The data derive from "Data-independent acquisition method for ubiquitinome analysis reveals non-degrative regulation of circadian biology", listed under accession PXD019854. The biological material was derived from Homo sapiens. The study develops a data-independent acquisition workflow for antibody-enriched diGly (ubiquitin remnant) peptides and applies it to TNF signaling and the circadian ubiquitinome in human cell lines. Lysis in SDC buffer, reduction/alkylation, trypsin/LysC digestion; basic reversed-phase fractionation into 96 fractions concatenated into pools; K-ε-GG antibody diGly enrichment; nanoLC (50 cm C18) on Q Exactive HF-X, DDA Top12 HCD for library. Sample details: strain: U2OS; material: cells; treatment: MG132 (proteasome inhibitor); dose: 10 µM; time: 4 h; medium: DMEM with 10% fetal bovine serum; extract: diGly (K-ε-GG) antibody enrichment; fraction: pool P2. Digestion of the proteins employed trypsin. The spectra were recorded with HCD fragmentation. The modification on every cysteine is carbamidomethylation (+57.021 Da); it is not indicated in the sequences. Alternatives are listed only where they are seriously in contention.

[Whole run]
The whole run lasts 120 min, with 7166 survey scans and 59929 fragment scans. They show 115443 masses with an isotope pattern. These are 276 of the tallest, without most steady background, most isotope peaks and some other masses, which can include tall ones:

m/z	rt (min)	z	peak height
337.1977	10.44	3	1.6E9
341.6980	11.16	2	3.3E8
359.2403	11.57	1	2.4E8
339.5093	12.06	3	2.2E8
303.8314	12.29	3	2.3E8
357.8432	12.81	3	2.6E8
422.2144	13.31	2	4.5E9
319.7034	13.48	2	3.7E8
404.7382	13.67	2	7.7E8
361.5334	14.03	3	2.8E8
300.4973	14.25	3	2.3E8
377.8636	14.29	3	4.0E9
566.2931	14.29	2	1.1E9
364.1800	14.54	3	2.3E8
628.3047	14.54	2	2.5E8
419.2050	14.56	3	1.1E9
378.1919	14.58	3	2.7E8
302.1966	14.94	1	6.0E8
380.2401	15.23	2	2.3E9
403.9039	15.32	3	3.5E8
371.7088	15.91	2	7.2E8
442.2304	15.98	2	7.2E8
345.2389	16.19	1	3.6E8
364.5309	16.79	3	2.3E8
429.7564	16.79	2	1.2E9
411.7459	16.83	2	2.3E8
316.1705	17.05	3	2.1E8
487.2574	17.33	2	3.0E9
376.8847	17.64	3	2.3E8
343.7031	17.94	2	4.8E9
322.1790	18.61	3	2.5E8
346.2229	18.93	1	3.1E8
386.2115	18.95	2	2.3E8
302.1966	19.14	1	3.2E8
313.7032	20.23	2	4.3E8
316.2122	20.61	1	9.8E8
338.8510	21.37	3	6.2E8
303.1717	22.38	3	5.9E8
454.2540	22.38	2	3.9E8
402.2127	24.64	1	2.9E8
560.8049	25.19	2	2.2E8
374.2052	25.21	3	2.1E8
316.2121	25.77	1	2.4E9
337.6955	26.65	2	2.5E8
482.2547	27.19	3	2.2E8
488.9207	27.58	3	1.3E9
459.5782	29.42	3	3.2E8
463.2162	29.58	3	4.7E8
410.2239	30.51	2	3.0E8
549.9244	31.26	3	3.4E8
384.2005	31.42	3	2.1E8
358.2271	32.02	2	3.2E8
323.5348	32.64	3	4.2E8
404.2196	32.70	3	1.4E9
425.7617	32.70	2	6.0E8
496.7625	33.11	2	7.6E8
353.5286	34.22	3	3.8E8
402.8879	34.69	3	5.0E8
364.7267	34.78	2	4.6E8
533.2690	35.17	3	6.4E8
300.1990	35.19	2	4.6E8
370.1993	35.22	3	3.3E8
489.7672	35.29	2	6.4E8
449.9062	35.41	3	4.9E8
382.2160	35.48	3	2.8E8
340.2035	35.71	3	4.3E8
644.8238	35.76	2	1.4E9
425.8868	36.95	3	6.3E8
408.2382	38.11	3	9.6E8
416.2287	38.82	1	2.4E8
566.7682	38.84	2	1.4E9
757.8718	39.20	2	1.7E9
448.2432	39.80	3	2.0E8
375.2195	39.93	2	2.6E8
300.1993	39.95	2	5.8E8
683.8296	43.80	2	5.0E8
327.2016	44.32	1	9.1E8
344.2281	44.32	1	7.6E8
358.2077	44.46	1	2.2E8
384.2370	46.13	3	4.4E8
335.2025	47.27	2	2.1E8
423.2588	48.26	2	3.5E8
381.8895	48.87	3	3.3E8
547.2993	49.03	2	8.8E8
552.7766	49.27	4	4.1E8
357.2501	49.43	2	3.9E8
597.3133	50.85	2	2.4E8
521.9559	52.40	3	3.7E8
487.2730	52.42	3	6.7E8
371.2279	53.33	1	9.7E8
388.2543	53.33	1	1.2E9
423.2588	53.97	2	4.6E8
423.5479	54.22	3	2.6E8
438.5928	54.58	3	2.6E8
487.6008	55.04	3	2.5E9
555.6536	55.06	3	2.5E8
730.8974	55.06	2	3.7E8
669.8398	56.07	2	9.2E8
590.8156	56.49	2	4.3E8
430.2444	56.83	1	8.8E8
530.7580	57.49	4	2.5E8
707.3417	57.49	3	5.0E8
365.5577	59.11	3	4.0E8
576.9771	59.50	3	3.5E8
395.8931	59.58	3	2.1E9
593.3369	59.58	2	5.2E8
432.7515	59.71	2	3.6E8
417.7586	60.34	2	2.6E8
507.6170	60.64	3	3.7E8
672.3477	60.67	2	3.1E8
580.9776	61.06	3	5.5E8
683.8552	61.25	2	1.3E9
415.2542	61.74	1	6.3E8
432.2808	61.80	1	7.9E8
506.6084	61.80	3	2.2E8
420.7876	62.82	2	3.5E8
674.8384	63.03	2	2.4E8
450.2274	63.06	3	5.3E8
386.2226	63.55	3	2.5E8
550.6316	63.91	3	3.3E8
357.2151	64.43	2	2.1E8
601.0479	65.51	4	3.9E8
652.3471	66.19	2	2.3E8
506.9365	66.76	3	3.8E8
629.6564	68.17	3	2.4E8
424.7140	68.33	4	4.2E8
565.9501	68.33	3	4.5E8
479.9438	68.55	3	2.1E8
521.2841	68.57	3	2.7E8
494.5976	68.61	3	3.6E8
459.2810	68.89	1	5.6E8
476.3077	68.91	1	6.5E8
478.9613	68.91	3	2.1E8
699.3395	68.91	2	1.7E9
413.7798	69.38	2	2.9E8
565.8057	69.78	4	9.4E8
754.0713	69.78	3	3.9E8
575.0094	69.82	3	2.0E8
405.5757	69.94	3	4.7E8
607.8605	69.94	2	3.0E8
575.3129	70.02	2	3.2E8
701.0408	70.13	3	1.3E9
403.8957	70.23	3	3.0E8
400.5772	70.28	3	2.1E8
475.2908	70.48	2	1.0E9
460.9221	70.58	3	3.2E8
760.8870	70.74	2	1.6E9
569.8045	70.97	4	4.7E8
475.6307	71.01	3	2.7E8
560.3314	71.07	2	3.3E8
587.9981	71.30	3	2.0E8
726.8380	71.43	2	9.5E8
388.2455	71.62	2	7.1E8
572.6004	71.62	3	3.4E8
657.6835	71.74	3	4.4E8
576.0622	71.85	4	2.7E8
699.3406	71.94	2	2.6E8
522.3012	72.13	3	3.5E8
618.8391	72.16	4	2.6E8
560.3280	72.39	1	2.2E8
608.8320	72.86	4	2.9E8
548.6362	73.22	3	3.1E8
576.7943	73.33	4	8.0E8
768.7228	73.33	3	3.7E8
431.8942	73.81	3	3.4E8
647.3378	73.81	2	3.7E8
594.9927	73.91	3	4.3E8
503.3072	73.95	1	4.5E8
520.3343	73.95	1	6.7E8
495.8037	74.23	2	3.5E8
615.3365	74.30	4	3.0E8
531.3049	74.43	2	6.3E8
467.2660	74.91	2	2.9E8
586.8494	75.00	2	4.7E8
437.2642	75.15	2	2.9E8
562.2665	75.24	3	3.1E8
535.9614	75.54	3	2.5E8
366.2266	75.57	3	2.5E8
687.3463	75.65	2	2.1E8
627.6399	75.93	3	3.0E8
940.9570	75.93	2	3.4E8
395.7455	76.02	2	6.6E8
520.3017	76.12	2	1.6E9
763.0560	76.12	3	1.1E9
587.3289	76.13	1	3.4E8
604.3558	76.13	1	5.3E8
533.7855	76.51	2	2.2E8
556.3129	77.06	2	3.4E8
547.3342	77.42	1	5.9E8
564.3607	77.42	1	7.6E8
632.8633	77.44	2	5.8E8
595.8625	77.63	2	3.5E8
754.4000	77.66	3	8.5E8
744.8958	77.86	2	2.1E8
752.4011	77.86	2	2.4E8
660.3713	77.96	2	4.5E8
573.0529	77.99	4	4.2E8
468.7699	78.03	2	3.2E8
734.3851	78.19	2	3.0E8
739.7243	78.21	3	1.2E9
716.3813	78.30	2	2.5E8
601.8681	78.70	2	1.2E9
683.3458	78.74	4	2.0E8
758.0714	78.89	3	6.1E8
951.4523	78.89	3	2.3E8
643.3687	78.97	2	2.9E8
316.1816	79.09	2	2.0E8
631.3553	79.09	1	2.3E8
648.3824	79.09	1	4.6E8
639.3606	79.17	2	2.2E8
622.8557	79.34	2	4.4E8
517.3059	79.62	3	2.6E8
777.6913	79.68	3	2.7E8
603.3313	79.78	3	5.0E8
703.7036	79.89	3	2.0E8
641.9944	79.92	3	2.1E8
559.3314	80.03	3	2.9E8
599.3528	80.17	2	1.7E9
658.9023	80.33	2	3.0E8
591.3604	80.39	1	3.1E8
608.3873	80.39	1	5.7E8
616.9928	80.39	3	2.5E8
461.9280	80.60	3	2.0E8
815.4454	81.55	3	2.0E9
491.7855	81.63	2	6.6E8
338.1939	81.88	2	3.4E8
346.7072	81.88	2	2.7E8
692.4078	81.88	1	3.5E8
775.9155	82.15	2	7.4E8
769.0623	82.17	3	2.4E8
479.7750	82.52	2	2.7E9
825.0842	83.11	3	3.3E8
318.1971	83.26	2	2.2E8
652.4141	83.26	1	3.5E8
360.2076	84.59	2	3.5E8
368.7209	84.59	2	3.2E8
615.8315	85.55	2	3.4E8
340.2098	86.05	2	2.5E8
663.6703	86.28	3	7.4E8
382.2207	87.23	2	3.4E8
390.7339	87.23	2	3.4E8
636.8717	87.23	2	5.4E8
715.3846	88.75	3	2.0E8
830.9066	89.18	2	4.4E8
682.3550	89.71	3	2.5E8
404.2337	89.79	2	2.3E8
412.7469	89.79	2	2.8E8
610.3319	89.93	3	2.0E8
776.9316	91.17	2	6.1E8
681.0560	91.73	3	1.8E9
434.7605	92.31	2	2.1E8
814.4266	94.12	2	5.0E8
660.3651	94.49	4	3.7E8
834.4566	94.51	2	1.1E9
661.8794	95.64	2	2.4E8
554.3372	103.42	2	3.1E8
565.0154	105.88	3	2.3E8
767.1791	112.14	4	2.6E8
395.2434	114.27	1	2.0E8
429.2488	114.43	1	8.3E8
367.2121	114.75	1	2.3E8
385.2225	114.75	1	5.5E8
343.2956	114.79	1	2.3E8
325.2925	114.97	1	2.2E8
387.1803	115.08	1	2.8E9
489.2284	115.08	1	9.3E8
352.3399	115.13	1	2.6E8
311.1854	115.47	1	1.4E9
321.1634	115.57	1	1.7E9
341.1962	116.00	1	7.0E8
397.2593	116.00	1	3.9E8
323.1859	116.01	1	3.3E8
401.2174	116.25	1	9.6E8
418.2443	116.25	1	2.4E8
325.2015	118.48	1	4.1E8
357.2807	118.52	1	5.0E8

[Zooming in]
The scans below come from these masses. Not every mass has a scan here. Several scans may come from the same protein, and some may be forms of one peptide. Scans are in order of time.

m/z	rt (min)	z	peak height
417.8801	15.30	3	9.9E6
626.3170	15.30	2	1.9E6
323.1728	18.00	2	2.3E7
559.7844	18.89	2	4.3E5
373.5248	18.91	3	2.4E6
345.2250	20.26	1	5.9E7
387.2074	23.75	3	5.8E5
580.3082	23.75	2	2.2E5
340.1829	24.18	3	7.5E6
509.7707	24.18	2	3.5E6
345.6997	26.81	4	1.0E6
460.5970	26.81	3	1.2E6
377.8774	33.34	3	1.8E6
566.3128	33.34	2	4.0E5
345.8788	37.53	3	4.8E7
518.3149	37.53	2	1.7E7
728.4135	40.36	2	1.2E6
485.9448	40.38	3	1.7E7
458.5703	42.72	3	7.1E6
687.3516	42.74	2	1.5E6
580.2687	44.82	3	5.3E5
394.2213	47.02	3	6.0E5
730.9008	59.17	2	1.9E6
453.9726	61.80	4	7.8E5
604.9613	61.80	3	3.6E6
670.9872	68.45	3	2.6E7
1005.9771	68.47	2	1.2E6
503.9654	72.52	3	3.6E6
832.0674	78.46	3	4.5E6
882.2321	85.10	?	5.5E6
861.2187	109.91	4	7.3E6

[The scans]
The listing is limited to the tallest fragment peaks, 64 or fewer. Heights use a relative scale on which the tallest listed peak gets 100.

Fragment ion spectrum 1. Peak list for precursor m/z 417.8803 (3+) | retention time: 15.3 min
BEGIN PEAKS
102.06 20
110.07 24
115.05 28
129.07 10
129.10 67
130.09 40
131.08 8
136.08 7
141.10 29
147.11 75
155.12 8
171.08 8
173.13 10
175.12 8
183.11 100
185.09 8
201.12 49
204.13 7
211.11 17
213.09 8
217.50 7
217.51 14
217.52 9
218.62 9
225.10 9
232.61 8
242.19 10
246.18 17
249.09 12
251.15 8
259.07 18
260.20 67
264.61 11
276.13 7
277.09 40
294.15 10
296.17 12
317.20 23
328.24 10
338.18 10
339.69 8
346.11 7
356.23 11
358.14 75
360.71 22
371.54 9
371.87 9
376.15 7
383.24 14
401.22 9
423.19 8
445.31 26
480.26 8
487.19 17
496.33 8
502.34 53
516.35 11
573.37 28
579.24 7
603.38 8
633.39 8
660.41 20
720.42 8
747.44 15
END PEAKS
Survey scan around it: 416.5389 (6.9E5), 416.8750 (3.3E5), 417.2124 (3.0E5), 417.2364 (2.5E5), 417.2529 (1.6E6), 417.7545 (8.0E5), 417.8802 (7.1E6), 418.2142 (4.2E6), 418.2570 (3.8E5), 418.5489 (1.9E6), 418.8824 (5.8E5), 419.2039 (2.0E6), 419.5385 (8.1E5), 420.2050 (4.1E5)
What it could be:
#1 EVM(ox)ESSAK(gg)IK (high)
Peaks accounted for: b3-H2O (358.14), y1 (147.11), y2 (260.20), y1-H2O (129.10), y3 (502.34), a2 (201.12), y1-NH3 (130.09), y4 (573.37), y5 (660.41), a1 (102.06), b2-H2O (211.11), b4-H2O (487.19), y6 (747.44), y2-H2O (242.19), internal SAK(gg) (401.22), b3 (376.15)

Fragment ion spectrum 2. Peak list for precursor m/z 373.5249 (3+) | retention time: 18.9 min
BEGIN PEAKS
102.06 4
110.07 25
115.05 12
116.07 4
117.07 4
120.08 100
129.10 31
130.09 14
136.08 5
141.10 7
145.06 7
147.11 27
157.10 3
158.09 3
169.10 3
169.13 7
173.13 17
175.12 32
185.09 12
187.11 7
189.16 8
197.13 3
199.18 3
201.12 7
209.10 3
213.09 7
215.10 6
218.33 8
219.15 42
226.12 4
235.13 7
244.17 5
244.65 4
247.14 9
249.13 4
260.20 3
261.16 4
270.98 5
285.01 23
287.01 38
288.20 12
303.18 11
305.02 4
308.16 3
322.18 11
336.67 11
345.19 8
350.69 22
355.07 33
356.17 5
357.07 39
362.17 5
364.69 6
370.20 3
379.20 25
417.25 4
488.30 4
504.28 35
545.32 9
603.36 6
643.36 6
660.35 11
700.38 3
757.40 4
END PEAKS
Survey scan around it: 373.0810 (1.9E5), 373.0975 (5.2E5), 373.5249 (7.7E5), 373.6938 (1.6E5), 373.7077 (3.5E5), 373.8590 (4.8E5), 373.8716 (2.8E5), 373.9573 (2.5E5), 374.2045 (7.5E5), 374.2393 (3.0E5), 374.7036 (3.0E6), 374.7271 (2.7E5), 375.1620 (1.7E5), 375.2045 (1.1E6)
What it could be:
#1 FVDPDK(gg)QR (high)
Peaks accounted for: imm(F) (120.08), a2 (219.15), y1 (175.12), y5++ (379.20), y2 (303.18), y3 (545.32), b2 (247.14), b3 (362.17), y5 (757.40), y5-H2O++ (370.20), y1-NH3 (158.09)

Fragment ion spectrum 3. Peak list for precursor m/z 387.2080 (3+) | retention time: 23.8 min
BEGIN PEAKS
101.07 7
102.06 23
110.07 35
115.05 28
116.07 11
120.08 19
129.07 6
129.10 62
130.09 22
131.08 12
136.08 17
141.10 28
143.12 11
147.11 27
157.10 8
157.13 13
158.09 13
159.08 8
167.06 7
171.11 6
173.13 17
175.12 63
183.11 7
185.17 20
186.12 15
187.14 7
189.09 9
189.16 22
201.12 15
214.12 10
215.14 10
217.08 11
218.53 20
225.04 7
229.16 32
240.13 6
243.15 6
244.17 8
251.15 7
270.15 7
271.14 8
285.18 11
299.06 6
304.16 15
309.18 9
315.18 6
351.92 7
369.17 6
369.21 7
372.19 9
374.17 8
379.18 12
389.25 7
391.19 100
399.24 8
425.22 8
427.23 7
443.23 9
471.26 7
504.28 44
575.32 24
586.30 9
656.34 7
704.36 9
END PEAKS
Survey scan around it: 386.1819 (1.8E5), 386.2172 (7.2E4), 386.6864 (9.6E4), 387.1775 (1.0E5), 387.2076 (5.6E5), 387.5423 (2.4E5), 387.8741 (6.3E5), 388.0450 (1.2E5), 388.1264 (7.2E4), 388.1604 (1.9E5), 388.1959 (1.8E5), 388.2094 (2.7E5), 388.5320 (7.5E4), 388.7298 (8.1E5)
What it could be:
#1 GGVK(gg)EALSER (high)
Peaks accounted for: y3 (391.19), y1 (175.12), y4 (504.28), b2 (115.05), y5 (575.32), imm(E) (102.06), y2 (304.16), a3 (186.12), y1-NH3 (158.09), b3 (214.12), y6 (704.36), internal K(gg)EA (443.23), internal GVK(gg) (399.24), internal K(gg)EA-H2O (425.22), y3-NH3 (374.17), b6 (656.34)

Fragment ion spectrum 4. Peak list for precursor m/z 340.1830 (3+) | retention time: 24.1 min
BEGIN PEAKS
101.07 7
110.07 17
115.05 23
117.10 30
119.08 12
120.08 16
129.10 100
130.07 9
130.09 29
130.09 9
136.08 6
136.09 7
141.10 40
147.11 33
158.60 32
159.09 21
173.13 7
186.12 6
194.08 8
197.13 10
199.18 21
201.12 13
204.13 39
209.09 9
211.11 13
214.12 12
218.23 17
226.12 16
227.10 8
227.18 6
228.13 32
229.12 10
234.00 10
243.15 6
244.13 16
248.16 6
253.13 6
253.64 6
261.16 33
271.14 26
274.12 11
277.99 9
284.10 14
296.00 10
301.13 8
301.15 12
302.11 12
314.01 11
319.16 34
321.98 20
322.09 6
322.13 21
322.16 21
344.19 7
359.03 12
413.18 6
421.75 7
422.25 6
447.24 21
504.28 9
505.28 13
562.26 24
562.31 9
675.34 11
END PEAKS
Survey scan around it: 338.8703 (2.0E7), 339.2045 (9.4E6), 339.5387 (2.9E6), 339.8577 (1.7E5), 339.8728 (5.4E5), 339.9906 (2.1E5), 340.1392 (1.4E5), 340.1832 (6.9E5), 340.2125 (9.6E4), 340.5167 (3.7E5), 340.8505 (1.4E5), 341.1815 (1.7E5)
What it could be:
#1 TK(gg)IDWNK (high)
Peaks accounted for: y1-H2O (129.10), y2 (261.16), y1 (147.11), y1-NH3 (130.09), y4 (562.26), y3 (447.24), imm(W) (159.09), y2-NH3 (244.13), y5 (675.34), b2 (344.19), y2-H2O (243.15)

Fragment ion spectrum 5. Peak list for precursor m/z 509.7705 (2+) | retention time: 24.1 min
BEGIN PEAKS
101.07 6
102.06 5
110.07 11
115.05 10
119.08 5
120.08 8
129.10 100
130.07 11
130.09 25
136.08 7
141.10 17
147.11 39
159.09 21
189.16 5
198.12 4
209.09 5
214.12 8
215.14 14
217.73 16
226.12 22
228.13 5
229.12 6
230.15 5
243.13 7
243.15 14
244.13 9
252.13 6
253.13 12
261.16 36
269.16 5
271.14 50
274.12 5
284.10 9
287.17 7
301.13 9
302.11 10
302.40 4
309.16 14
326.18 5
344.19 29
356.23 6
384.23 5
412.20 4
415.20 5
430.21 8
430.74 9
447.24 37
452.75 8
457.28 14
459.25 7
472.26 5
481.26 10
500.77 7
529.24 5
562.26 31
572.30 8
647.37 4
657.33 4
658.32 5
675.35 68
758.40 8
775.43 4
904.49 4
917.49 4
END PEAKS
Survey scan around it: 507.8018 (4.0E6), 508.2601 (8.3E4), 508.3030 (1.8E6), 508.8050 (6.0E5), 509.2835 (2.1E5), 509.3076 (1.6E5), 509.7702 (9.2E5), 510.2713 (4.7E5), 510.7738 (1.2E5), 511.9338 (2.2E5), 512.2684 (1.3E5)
The same neutral mass as scan 4, in a different charge state and at about the same time. Shared peaks include scan 4's b2, y1, y2, y3, y4 and y5.
What it could be:
#1 TK(gg)IDWNK (high)
Peaks accounted for: y1-H2O (129.10), y5 (675.35), y1 (147.11), y3 (447.24), y2 (261.16), y4 (562.26), b2 (344.19), y1-NH3 (130.09), imm(W) (159.09), b3 (457.28), y2-H2O (243.15), internal DW (302.11), y2-NH3 (244.13), internal WN (301.13), y3-NH3 (430.21), b4 (572.30), y6++ (459.25), precursor-H2O++ (500.77), internal K(gg)I (356.23), internal ID (229.12), y5-NH3 (658.32), internal IDW (415.20), b2-H2O (326.18), internal DW-CO (274.12), internal IDWN (529.24), y6 (917.49), y5-H2O (657.33)

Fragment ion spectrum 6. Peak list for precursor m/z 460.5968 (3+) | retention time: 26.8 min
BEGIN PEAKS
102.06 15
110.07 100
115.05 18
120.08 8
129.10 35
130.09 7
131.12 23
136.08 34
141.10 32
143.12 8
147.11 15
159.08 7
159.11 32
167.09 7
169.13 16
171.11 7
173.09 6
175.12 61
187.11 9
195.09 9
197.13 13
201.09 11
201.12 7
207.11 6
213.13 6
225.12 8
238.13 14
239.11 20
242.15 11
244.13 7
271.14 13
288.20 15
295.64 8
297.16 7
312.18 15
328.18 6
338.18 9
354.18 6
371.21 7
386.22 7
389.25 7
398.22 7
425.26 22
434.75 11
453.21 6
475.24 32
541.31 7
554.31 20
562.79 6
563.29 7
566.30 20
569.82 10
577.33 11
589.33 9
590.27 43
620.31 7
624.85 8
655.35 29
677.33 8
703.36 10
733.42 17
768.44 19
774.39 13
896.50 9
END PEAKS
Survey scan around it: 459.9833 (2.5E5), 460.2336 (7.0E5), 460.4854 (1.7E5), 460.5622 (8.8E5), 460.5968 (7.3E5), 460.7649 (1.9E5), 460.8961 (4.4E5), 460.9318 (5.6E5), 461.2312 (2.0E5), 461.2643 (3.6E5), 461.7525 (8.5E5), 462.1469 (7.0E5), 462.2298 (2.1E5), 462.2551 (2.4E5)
What it could be:
#1 LQK(gg)QLTEHLR (high)
Peaks accounted for: imm(H) (110.07), y1 (175.12), y5 (655.35), y3 (425.26), y4 (554.31), y6 (768.44), y2 (288.20), imm(E) (102.06), b2 (242.15), y8++ (569.82), y7 (896.50), y9-H2O++ (624.85), b2-NH3 (225.12), y3++ (213.13), y5++ (328.18)

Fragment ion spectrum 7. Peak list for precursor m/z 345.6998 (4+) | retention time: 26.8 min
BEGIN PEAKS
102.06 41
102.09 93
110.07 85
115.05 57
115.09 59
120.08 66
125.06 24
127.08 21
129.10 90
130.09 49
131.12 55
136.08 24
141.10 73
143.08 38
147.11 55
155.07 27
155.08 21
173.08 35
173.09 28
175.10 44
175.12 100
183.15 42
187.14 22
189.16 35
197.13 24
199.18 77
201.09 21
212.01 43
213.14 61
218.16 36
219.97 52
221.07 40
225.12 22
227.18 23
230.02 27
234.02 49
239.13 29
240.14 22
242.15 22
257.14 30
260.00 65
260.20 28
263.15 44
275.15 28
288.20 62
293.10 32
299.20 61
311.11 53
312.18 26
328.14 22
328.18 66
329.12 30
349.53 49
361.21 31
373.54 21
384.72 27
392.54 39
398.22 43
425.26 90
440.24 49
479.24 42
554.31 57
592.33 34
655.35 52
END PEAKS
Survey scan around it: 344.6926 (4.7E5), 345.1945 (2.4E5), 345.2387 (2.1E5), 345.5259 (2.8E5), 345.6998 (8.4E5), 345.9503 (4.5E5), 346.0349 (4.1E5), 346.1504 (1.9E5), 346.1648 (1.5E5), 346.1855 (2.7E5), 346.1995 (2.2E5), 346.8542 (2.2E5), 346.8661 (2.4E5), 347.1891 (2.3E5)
Same neutral mass as scan 6, in a different charge state and at about the same time. Recurring here: that scan's b2, y1, y2, y3, y3++, y4 and y5.
What it could be:
#1 LQK(gg)QLTEHLR (high)
Peaks accounted for: y1 (175.12), y3 (425.26), imm(H) (110.07), y2 (288.20), y3++ (213.14), y4 (554.31), y5 (655.35), y7-NH3++ (440.24), imm(E) (102.06), y6++ (384.72), b2-NH3 (225.12), b2 (242.15)

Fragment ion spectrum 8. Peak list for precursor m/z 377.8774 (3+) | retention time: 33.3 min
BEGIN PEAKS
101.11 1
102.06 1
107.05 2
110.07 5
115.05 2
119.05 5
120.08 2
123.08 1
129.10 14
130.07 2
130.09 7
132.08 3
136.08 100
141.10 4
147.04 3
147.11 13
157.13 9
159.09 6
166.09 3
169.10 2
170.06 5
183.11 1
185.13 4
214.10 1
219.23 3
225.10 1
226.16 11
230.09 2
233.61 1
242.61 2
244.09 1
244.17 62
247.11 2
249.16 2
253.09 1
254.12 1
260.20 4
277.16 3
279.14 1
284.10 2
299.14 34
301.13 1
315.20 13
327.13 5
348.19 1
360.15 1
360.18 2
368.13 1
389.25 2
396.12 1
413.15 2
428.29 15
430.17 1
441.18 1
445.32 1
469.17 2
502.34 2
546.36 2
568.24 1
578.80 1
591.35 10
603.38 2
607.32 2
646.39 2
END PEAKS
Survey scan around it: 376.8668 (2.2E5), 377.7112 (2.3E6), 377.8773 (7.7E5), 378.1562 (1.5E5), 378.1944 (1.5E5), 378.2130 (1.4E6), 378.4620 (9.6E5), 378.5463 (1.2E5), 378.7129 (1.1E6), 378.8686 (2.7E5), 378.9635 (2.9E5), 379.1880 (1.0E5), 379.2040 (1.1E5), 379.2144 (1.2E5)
What it could be:
#1 WNEVTK(gg)LK (fairly high)
Peaks accounted for: y1-H2O (129.10), y1 (147.11), y1-NH3 (130.09), imm(W) (159.09), y2 (260.20), b2-NH3 (284.10), b3-NH3 (413.15), y4 (603.38), y3 (502.34), imm(K) (101.11), b3 (430.17), imm(E) (102.06), b2 (301.13)

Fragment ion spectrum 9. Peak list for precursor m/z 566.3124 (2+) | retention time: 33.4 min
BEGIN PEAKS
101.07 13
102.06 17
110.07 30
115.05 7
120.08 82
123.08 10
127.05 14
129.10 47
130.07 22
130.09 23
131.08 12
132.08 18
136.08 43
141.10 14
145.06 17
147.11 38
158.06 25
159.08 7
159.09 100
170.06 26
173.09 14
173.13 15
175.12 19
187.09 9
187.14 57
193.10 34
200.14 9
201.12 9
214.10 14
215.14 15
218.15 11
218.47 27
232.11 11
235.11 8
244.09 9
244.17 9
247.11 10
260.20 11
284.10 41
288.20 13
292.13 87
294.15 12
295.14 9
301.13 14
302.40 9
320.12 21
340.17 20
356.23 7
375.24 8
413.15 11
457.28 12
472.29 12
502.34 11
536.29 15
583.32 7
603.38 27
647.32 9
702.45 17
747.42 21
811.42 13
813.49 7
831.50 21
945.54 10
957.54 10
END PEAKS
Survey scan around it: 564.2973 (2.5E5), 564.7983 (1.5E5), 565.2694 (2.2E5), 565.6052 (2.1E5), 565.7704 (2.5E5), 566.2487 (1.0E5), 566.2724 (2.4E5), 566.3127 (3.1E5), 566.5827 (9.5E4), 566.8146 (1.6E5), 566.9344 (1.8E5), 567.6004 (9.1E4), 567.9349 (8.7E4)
The same neutral mass as scan 8, in a different charge state and at about the same time. The peaks in common include scan 8's b2, y1, y2, y3 and y4.
What it could be:
#1 WNEVTK(gg)LK (high)
Peaks accounted for: imm(W) (159.09), y1-H2O (129.10), b2-NH3 (284.10), y1 (147.11), y4 (603.38), y1-NH3 (130.09), y6 (831.50), y5 (702.45), imm(E) (102.06), b2 (301.13), internal TK(gg)L (457.28), b3-NH3 (413.15), y2 (260.20), y3 (502.34), y7 (945.54), y6-H2O (813.49)

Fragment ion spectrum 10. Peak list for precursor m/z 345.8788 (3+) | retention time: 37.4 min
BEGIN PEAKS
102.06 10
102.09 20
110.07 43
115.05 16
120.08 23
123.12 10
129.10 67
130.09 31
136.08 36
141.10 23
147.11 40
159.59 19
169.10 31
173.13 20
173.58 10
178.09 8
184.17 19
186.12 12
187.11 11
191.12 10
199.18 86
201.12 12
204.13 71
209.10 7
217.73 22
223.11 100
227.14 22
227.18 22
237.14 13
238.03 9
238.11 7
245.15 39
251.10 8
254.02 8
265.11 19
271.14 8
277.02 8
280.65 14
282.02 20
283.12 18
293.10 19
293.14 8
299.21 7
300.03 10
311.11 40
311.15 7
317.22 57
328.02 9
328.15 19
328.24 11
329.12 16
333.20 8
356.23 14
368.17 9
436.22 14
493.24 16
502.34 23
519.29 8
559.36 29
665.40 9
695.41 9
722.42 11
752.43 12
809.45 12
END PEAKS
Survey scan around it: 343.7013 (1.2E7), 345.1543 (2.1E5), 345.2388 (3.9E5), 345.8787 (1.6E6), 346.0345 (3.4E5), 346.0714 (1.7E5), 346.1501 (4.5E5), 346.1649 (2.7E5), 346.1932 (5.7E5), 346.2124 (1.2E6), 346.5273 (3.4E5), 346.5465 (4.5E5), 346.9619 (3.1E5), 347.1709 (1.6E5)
What it could be:
#1 ILSYK(gg)IGK (high)
Peaks accounted for: a2 (199.18), y2 (204.13), y1-H2O (129.10), y3 (317.22), y1 (147.11), imm(Y) (136.08), y1-NH3 (130.09), y4 (559.36), b2 (227.18), internal SYK(gg) (493.24), y2-H2O (186.12), y6 (809.45), y2-NH3 (187.11), y5 (722.42), internal YK(gg)I (519.29), y3-H2O (299.21)

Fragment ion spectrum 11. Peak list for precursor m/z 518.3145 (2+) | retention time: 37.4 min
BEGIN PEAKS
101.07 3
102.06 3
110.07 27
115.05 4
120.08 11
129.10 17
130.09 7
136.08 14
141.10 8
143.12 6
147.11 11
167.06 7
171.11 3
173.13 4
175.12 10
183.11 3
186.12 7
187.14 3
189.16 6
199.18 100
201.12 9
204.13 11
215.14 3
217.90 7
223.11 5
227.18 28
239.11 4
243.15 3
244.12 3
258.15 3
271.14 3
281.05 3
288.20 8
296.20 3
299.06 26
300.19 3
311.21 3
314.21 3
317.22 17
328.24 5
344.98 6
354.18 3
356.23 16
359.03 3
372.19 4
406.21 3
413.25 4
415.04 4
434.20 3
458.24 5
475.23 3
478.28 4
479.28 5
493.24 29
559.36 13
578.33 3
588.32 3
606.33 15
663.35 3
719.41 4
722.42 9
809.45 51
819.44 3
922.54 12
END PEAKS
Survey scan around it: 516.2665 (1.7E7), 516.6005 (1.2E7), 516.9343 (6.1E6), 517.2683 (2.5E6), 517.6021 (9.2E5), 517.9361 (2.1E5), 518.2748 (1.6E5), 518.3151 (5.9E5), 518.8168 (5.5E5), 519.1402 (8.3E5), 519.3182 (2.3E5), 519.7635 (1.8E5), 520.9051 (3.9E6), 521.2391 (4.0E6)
Same neutral mass as scan 10, at another charge and at about the same time. Shared peaks include that scan's b2, y1, y2, y3, y4, y5 and y6.
What it could be:
#1 ILSYK(gg)IGK (high)
Peaks accounted for: a2 (199.18), y6 (809.45), internal SYK(gg) (493.24), b2 (227.18), y1-H2O (129.10), y3 (317.22), internal K(gg)I (356.23), internal LSYK(gg) (606.33), imm(Y) (136.08), y4 (559.36), y7 (922.54), y1 (147.11), y2 (204.13), y5 (722.42), internal LS (201.12), y1-NH3 (130.09), y2-H2O (186.12), internal IG-CO (143.12), internal K(gg)I-CO (328.24), internal LS-CO (173.13), b5 (719.41), internal K(gg)IG (413.25), b3 (314.21), internal SYK(gg)-H2O (475.23), internal LS-H2O (183.11), y3-NH3 (300.19), internal IG (171.11), b3-H2O (296.20), internal YK(gg) (406.21)

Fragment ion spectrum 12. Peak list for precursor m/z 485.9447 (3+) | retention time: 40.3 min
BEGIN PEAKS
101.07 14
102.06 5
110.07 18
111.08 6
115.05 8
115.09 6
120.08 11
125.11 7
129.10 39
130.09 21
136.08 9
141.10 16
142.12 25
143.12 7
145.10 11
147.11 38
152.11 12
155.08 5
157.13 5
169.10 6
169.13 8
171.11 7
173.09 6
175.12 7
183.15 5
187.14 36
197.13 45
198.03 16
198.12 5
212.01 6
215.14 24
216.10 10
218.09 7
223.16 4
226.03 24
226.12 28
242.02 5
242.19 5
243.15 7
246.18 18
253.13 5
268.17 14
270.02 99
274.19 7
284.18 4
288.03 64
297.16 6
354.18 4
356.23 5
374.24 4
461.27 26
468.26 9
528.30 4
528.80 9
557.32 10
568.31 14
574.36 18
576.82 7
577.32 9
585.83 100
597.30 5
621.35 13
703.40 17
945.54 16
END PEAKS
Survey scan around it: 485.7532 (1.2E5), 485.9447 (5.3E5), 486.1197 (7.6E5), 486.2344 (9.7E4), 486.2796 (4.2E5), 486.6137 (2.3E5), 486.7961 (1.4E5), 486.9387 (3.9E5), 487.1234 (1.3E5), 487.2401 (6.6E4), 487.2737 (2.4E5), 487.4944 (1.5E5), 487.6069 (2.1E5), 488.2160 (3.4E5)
What it could be:
#1 LTAPQK(gg)ELSQVK (high)
Peaks accounted for: y9++ (585.83), b2-H2O (197.13), y1-H2O (129.10), y1 (147.11), a2 (187.14), internal PQ (226.12), y4 (461.27), b2 (215.14), y1-NH3 (130.09), y2 (246.18), y5 (574.36), y6 (703.40), y7 (945.54), internal AP-CO (141.10), b3-H2O (268.17), imm(Q) (101.07), y10++ (621.35), internal TA-CO (145.10), internal SQ (216.10), y9-NH3++ (577.32), internal PQK(gg) (468.26), y9-H2O++ (576.82), internal TA (173.09), internal APQ (297.16), internal AP (169.10), internal PQ-CO (198.12), internal PQK(gg)E (597.30), internal TA-H2O (155.08), y3-H2O (356.23), imm(E) (102.06), y3 (374.24), y8-H2O++ (528.30)

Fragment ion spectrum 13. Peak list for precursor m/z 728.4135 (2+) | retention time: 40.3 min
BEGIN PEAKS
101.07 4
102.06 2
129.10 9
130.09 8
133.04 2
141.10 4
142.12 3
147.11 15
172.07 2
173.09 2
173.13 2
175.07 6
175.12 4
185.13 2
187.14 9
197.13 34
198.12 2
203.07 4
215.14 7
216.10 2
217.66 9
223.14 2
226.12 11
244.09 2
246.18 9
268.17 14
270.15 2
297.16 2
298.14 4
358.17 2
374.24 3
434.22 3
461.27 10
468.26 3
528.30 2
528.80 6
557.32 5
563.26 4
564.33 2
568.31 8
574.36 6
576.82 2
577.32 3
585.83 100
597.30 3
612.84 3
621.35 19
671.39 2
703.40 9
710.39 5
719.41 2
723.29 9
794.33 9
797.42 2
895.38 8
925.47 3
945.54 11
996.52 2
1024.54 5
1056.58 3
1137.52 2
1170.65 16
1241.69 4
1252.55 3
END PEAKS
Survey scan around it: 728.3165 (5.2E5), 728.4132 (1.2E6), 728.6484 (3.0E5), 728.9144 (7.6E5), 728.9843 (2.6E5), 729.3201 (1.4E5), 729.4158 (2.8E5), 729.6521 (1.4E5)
The same neutral mass as scan 12, in a different charge state and at about the same time. Recurring here: that scan's y2, y3, y4, y5, y6, y7, y9++ and y10++.
What it could be:
#1 LTAPQK(gg)ELSQVK (high)
Peaks accounted for: y9++ (585.83), b2-H2O (197.13), y10++ (621.35), y9 (1170.65), y1 (147.11), b3-H2O (268.17), y7 (945.54), internal PQ (226.12), y4 (461.27), y2 (246.18), y6 (703.40), y1-H2O (129.10), a2 (187.14), y1-NH3 (130.09), b2 (215.14), y5 (574.36), internal PQK(gg)EL (710.39), imm(Q) (101.07), y10 (1241.69), y9-NH3++ (577.32), y3 (374.24), internal PQK(gg) (468.26), y8-NH3 (1056.58), internal PQK(gg)E (597.30), y9-H2O++ (576.82), internal TAP (270.15), imm(E) (102.06), y8-H2O++ (528.30), internal SQ (216.10), internal PQK(gg)ELS (797.42), precursor-H2O++ (719.41), internal PQ-CO (198.12), internal TA (173.09), internal APQ (297.16)

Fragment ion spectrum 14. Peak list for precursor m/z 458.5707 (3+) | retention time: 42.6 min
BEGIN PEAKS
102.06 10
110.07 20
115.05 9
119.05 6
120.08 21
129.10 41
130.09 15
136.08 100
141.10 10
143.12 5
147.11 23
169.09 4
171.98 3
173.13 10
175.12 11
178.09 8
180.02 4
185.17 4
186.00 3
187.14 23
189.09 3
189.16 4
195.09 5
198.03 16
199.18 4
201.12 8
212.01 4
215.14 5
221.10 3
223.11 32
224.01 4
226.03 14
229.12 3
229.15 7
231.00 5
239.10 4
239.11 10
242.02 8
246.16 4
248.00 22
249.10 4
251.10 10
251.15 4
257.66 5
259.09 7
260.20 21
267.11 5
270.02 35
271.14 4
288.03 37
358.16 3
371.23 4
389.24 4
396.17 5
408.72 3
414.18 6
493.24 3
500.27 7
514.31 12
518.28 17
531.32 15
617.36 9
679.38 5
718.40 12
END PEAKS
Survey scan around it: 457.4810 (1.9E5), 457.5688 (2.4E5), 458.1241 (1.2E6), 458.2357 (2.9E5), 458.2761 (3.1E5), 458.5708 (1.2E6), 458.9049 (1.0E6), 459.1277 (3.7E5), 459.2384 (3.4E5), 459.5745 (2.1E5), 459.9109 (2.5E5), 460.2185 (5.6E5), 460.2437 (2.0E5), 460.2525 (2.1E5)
What it could be:
#1 YSYK(gg)TVEELK (high)
Peaks accounted for: imm(Y) (136.08), y1-H2O (129.10), a2 (223.11), y1 (147.11), y2 (260.20), y4 (518.28), y1-NH3 (130.09), y6 (718.40), b2 (251.10), imm(E) (102.06), y5 (617.36), y4-H2O (500.27), y3 (389.24), y3-H2O (371.23), internal VEE (358.16), b7++ (493.24)

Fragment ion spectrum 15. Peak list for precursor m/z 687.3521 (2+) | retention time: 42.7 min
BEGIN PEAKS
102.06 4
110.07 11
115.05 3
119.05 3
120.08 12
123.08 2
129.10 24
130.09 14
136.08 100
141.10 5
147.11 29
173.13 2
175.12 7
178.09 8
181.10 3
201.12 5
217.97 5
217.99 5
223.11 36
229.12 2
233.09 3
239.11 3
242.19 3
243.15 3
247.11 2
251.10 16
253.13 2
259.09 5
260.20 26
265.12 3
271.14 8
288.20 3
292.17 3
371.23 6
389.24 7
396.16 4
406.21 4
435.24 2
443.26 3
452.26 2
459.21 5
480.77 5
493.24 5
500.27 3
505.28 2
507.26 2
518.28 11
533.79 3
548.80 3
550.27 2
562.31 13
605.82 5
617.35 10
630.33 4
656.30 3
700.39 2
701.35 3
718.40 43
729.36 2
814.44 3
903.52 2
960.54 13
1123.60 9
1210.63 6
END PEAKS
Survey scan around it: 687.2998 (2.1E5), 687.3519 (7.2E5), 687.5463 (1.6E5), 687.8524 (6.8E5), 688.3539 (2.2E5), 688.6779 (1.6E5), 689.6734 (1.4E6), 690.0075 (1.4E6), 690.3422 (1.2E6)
The same neutral mass as scan 14, at another charge and at about the same time. Shared peaks include that scan's b2, b7++, y1, y2, y3, y4, y5 and y6.
What it could be:
#1 YSYK(gg)TVEELK (high)
Peaks accounted for: imm(Y) (136.08), y6 (718.40), a2 (223.11), y1 (147.11), y2 (260.20), y1-H2O (129.10), b2 (251.10), y1-NH3 (130.09), y8++ (562.31), y7 (960.54), y4 (518.28), y5 (617.35), y8 (1123.60), y3 (389.24), y3-H2O (371.23), y9 (1210.63), y7++ (480.77), internal TV (201.12), internal TVEE (459.21), internal EE (259.09), b7++ (493.24), y9++ (605.82), imm(E) (102.06), b3-H2O (396.16), internal YK(gg) (406.21), y4-H2O (500.27), y2-H2O (242.19), internal K(gg)TV (443.26), b4 (656.30), b2-H2O (233.09), internal YK(gg)T (507.26), internal TV-CO (173.13), y6-H2O (700.39), internal VE (229.12)

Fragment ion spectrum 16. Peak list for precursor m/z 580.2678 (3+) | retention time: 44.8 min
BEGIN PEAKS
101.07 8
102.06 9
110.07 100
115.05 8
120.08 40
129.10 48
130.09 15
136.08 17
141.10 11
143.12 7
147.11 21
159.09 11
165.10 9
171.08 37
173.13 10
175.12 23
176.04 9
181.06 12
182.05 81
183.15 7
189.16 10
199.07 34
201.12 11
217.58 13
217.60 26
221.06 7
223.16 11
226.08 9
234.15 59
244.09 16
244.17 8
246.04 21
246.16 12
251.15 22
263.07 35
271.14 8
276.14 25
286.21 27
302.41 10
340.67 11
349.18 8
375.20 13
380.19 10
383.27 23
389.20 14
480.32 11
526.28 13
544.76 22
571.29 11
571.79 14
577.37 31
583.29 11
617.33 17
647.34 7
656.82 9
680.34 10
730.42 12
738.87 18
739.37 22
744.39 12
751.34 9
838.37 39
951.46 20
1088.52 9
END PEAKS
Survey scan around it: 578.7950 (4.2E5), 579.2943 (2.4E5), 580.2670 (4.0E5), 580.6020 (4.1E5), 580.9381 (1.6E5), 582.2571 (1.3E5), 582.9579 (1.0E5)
What it could be:
#1 DM(ox)FQLHISCK(gg)DSK (high)
Peaks accounted for: imm(H) (110.07), y2 (234.15), y1-H2O (129.10), imm(F) (120.08), y6 (838.37), b2 (263.07), b2-CH4SO (199.07), y8++ (544.76), y11++ isotope (739.37), y1 (147.11), y7 (951.46), y11++ (738.87), y1-NH3 (130.09), internal FQLH (526.28), y10-NH3++ (656.82), y8 (1088.52), y5 (751.34), y3 (349.18), imm(Q) (101.07)

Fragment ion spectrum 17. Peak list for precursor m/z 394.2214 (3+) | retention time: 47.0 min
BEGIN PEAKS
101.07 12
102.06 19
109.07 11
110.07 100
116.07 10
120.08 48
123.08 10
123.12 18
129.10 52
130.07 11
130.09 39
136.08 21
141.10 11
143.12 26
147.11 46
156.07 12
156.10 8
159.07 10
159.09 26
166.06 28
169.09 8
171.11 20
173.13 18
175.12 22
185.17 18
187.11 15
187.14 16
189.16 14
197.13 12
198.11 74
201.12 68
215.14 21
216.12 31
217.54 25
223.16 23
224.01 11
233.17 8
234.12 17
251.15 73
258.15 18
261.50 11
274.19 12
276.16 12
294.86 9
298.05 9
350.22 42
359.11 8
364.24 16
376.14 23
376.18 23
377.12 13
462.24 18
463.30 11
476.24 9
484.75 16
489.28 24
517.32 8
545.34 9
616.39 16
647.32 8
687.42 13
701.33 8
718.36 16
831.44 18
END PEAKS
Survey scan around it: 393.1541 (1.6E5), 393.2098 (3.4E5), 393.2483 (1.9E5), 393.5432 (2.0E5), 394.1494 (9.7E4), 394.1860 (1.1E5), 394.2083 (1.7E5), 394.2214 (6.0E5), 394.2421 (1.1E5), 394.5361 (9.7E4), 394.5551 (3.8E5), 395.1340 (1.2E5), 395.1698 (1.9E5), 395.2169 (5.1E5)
What it could be:
#1 VIHLAGQWEK (high)
Peaks accounted for: imm(H) (110.07), y1-H2O (129.10), y1 (147.11), b3 (350.22), y1-NH3 (130.09), imm(W) (159.09), imm(E) (102.06), y3 (462.24), y2-H2O (258.15), a2 (185.17), y7 (831.44), internal IHL (364.24), y6 (718.36), y8++ (484.75), y2 (276.16), imm(Q) (101.07), b4 (463.30), y8-NH3++ (476.24), y5 (647.32), y6-NH3 (701.33)

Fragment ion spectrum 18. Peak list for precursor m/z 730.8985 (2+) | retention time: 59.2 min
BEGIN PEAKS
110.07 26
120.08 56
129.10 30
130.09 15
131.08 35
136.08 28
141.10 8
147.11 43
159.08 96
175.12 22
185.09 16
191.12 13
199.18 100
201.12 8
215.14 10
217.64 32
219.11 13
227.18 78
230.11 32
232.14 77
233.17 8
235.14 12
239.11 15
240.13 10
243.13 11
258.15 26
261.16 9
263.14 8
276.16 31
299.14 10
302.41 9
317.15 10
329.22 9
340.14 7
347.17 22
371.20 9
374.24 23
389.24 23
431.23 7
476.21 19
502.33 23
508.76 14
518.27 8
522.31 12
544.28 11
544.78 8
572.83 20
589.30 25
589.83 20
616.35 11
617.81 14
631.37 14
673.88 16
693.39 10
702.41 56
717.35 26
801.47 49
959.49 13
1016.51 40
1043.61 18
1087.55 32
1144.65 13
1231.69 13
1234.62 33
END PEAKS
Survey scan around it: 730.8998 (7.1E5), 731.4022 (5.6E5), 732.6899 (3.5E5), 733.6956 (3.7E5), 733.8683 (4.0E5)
What it could be:
#1 SAASTK(gg)VAELLEK (fairly high)
Peaks accounted for: b2 (159.08), y6 (702.41), y7 (801.47), y1 (147.11), a2 (131.08), b3 (230.11), y2 (276.16), y1-H2O (129.10), y2-H2O (258.15), y3 (389.24), y4 (502.33), y9++ (572.83), y8 (1043.61), y1-NH3 (130.09), y5 (631.37), b9 (959.49), y9 (1144.65), y10 (1231.69), y8++ (522.31), y10++ (616.35), b4 (317.15), b4-H2O (299.14), internal STK(gg) (431.23)

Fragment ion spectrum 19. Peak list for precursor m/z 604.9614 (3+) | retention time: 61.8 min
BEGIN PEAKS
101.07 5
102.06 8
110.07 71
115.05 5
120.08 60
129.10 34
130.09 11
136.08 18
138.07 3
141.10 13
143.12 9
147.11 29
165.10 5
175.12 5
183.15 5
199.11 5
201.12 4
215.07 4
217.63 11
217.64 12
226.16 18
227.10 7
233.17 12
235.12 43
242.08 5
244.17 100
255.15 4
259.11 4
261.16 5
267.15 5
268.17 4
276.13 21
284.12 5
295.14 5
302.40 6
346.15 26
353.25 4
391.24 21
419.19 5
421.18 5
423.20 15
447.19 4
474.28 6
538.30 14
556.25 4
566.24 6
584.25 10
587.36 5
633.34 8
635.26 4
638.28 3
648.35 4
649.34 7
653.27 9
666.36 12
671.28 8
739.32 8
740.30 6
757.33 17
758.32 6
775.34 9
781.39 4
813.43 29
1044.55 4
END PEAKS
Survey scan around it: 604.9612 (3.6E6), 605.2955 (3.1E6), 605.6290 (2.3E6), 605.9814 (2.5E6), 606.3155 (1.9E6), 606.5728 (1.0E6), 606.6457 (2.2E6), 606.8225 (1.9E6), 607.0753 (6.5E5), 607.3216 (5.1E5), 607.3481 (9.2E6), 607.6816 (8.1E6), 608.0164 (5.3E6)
What it could be:
#1 HPEGYSSK(gg)FQFFPK (high)
Peaks accounted for: y2 (244.17), imm(H) (110.07), imm(F) (120.08), b2 (235.12), y1-H2O (129.10), y1 (147.11), y6 (813.43), b3-H2O (346.15), internal FQ (276.13), y3 (391.24), y2-H2O (226.16), imm(Y) (136.08), internal FQF (423.20), y4 (538.30), y5 (666.36), y1-NH3 (130.09), b5 (584.25), b6-H2O (653.27), imm(E) (102.06), b6 (671.28), y5-NH3 (649.34), internal PE (227.10), b7-H2O (740.30), b5-H2O (566.24), internal PEG (284.12), internal PE-CO (199.11), imm(Q) (101.07), b4 (421.18), a5 (556.25), internal PEGY (447.19)

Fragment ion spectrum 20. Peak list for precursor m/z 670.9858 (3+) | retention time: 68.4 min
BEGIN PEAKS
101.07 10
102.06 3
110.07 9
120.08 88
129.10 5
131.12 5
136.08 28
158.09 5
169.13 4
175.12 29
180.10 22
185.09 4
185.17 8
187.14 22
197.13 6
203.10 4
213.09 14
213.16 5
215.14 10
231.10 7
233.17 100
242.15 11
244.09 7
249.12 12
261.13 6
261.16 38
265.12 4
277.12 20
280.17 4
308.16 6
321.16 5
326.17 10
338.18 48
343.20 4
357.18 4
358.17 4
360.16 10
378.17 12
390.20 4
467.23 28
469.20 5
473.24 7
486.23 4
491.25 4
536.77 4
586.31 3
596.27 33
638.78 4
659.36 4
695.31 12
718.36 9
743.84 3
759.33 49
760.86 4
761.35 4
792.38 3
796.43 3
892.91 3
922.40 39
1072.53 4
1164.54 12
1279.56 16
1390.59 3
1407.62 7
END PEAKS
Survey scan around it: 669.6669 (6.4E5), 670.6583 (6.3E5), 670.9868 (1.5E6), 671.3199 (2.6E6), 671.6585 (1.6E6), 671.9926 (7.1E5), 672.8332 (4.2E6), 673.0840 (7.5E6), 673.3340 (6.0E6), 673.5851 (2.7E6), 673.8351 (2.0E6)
What it could be:
#1 IFETLQDK(gg)YYEEYR (high)
Peaks accounted for: a2 (233.17), imm(F) (120.08), y5 (759.33), y2 (338.18), y6 (922.40), b2 (261.16), y4 (596.27), y1 (175.12), imm(Y) (136.08), y3 (467.23), internal TL-CO (187.14), internal FE (277.12), y8 (1279.56), internal ET-H2O (213.09), y7 (1164.54), internal FE-CO (249.12), internal FET (378.17), y9-H2O++ (695.31), internal LQ (242.15), internal FET-H2O (360.16), internal TL (215.14), imm(Q) (101.07), internal ET (231.10), y9 (1407.62), b4-H2O (473.24), internal QD (244.09), internal TL-H2O (197.13), y1-NH3 (158.09), y2-NH3 (321.16), y10++ (760.86), internal DK(gg) (358.17), b8-NH3++ (536.77), b3 (390.20), internal TLQ (343.20), b4 (491.25), internal QDK(gg) (486.23), b8-NH3 (1072.53), internal ET-CO (203.10), internal LQD (357.18), imm(E) (102.06), y9-NH3 (1390.59)

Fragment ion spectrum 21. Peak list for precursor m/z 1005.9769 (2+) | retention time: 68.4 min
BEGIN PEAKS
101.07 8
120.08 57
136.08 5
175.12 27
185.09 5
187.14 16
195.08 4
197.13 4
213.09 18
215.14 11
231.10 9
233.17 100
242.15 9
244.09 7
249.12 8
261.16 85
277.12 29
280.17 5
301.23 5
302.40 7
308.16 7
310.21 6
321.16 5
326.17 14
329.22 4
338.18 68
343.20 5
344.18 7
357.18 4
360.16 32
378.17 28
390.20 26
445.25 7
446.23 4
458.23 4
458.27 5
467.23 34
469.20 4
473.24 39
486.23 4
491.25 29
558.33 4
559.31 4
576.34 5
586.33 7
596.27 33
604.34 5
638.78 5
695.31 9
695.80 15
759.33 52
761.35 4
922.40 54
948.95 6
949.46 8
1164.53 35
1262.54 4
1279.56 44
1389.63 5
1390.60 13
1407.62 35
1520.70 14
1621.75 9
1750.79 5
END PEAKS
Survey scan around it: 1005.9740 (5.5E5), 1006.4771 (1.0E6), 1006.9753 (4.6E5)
Same neutral mass as scan 20, in a different charge state and at about the same time. Shared peaks include scan 20's y2, y3, y4, y5, y6, y7, y8 and y9.
What it could be:
#1 IFETLQDK(gg)YYEEYR (high)
Peaks accounted for: a2 (233.17), b2 (261.16), y2 (338.18), imm(F) (120.08), y6 (922.40), y5 (759.33), y8 (1279.56), b4-H2O (473.24), y9 (1407.62), y7 (1164.53), y3 (467.23), y4 (596.27), internal FET-H2O (360.16), internal FE (277.12), b4 (491.25), internal FET (378.17), y1 (175.12), b3 (390.20), internal ET-H2O (213.09), internal TL-CO (187.14), y9-NH3++ (695.80), internal ETL-H2O (326.17), y10 (1520.70), y9-NH3 (1390.60), internal TL (215.14), y11 (1621.75), internal LQ (242.15), internal ET (231.10), y9-H2O++ (695.31), internal FE-CO (249.12), imm(Q) (101.07), internal ETL (344.18), b5-H2O (586.33), internal QD (244.09), internal TLQ (343.20), a5 (576.34), y2-NH3 (321.16), b5 (604.34), imm(Y) (136.08), y12 (1750.79), internal LQD (357.18), internal QDK(gg) (486.23), internal TL-H2O (197.13), internal TLQD (458.23), y8-NH3 (1262.54)

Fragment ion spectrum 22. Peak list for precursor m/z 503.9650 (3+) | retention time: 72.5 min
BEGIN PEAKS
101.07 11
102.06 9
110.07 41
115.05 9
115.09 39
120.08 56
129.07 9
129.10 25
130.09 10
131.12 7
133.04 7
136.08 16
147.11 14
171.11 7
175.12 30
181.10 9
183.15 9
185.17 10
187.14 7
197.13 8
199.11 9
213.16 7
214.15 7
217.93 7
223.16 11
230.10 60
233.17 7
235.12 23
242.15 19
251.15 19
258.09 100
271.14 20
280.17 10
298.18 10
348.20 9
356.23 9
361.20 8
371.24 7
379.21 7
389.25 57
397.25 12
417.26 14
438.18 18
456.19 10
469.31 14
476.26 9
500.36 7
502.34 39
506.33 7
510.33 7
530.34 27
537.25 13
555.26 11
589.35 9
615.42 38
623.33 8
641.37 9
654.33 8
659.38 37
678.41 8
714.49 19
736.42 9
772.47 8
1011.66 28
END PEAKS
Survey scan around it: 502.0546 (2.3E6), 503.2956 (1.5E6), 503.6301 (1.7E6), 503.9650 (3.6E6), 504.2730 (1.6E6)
What it could be:
#1 AGIPCPTVVLLK(gg)K (high)
Peaks accounted for: y2 (389.25), y3 (502.34), y4 (615.42), y8 (1011.66), y1-H2O (129.10), y5 (714.49), b3 (242.15), y1 (147.11), internal LLK(gg) (469.31), internal PTVV (397.25), internal PCPTV (555.26), a2 (101.07), internal PTV (298.18), y1-NH3 (130.09), internal PTV-H2O (280.17), internal PCPT (456.19), b2 (129.07), internal PCPTVV (654.33), y2-H2O (371.24), internal PTVVL (510.33), y8++ (506.33), imm(C(cam)) (133.04), a3 (214.15)

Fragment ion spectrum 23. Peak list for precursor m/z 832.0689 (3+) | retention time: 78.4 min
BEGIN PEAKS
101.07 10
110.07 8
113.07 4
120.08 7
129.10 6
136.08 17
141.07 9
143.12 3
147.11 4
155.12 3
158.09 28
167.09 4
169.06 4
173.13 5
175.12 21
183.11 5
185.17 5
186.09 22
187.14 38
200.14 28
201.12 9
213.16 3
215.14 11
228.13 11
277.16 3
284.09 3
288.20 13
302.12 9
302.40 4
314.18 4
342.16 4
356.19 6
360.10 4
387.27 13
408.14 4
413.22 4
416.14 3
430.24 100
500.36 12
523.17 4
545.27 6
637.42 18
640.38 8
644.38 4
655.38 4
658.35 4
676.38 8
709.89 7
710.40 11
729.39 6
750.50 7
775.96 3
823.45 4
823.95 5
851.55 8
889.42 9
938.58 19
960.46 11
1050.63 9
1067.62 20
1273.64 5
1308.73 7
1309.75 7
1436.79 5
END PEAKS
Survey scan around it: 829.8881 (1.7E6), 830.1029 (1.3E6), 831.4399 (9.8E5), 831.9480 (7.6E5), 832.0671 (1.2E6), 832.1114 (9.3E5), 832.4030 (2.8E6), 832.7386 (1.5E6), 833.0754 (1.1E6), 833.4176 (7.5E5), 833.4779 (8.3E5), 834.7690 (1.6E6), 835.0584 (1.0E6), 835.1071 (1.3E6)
What it could be:
#1 NADDEYLVTSIAK(gg)ACALDPGTR (fairly high)
Peaks accounted for: y4 (430.24), a2 (158.09), b2 (186.09), y1 (175.12), imm(Y) (136.08), y9 (960.46), y8 (889.42), y7-H2O++ (356.19), y7 (729.39), y5 (545.27), y11 (1273.64), internal DDE (360.10), internal DEY (408.14), b2-NH3 (169.06), y4-NH3 (413.22), y6 (658.35), internal DDEY (523.17), b4 (416.14), b3-NH3 (284.09)

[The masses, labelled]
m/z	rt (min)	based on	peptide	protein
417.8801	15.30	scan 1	EVM(ox)ESSAK(gg)IK	FRMD5
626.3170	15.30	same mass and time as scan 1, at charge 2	EVM(ox)ESSAK(gg)IK	FRMD5
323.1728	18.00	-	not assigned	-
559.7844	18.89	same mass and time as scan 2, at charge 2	FVDPDK(gg)QR	FRMD5
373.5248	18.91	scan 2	FVDPDK(gg)QR	FRMD5
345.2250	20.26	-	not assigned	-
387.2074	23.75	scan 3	GGVK(gg)EALSER	RIOK3
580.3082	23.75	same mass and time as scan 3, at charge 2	GGVK(gg)EALSER	RIOK3
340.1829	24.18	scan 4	TK(gg)IDWNK	CAPZA1 (or a close relative)
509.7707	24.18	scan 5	TK(gg)IDWNK	CAPZA1 (or a close relative)
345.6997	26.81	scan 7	LQK(gg)QLTEHLR	CCDC22
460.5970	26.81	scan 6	LQK(gg)QLTEHLR	CCDC22
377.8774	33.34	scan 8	WNEVTK(gg)LK	FRMD5
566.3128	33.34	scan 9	WNEVTK(gg)LK	FRMD5
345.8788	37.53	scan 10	ILSYK(gg)IGK	CAPZA1 (or a close relative)
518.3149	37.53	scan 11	ILSYK(gg)IGK	CAPZA1 (or a close relative)
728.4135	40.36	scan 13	LTAPQK(gg)ELSQVK	TFIP11
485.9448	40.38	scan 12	LTAPQK(gg)ELSQVK	TFIP11
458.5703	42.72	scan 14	YSYK(gg)TVEELK	TFIP11
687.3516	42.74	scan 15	YSYK(gg)TVEELK	TFIP11
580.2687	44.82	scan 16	DM(ox)FQLHISCK(gg)DSK	MTMR4
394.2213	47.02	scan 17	VIHLAGQWEK	CCDC22
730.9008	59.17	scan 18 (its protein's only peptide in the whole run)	SAASTK(gg)VAELLEK	FAM83H (rests on one peptide)
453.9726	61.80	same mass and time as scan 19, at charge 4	HPEGYSSK(gg)FQFFPK	FRMD5
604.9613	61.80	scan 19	HPEGYSSK(gg)FQFFPK	FRMD5
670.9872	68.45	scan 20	IFETLQDK(gg)YYEEYR	TFIP11
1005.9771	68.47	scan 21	IFETLQDK(gg)YYEEYR	TFIP11
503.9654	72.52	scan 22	AGIPCPTVVLLK(gg)K	RIOK3
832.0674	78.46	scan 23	NADDEYLVTSIAK(gg)ACALDPGTR	MTMR4
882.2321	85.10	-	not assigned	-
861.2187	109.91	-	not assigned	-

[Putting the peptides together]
- Scans 1, 2, 8, 9 and 19: 4 peptides of FERM domain-containing protein 5 (FRMD5, Q7Z6J6). These scans cover residues 62-69, 153-166, 243-250 and 326-335 of its 570 residues.
- Scans 3 and 22: 2 peptides of Serine/threonine-protein kinase RIO3 (RIOK3, O14730). These scans cover residues 342-354 and 453-462 of its 519 residues.
- Scans 4, 5, 10 and 11: 2 peptides of F-actin-capping protein subunit alpha-1 (CAPZA1, P52907). These scans cover residues 267-281 of its 286 residues. Each could also come from a close relative.
- Scans 6, 7 and 17: 2 peptides of Coiled-coil domain-containing protein 22 (CCDC22, O60826). These scans cover residues 248-257 and 414-423 of its 627 residues.
- Scans 12, 13, 14, 15, 20 and 21: 3 peptides of Tuftelin-interacting protein 11 (TFIP11, Q9UBB9). These scans cover residues 238-247, 256-267 and 403-416 of its 837 residues.
- Scans 16 and 23: 2 peptides of Phosphatidylinositol-3,5-bisphosphate 3-phosphatase MTMR4 (MTMR4, Q9NYA4). These scans cover residues 83-95 and 245-266 of its 1195 residues.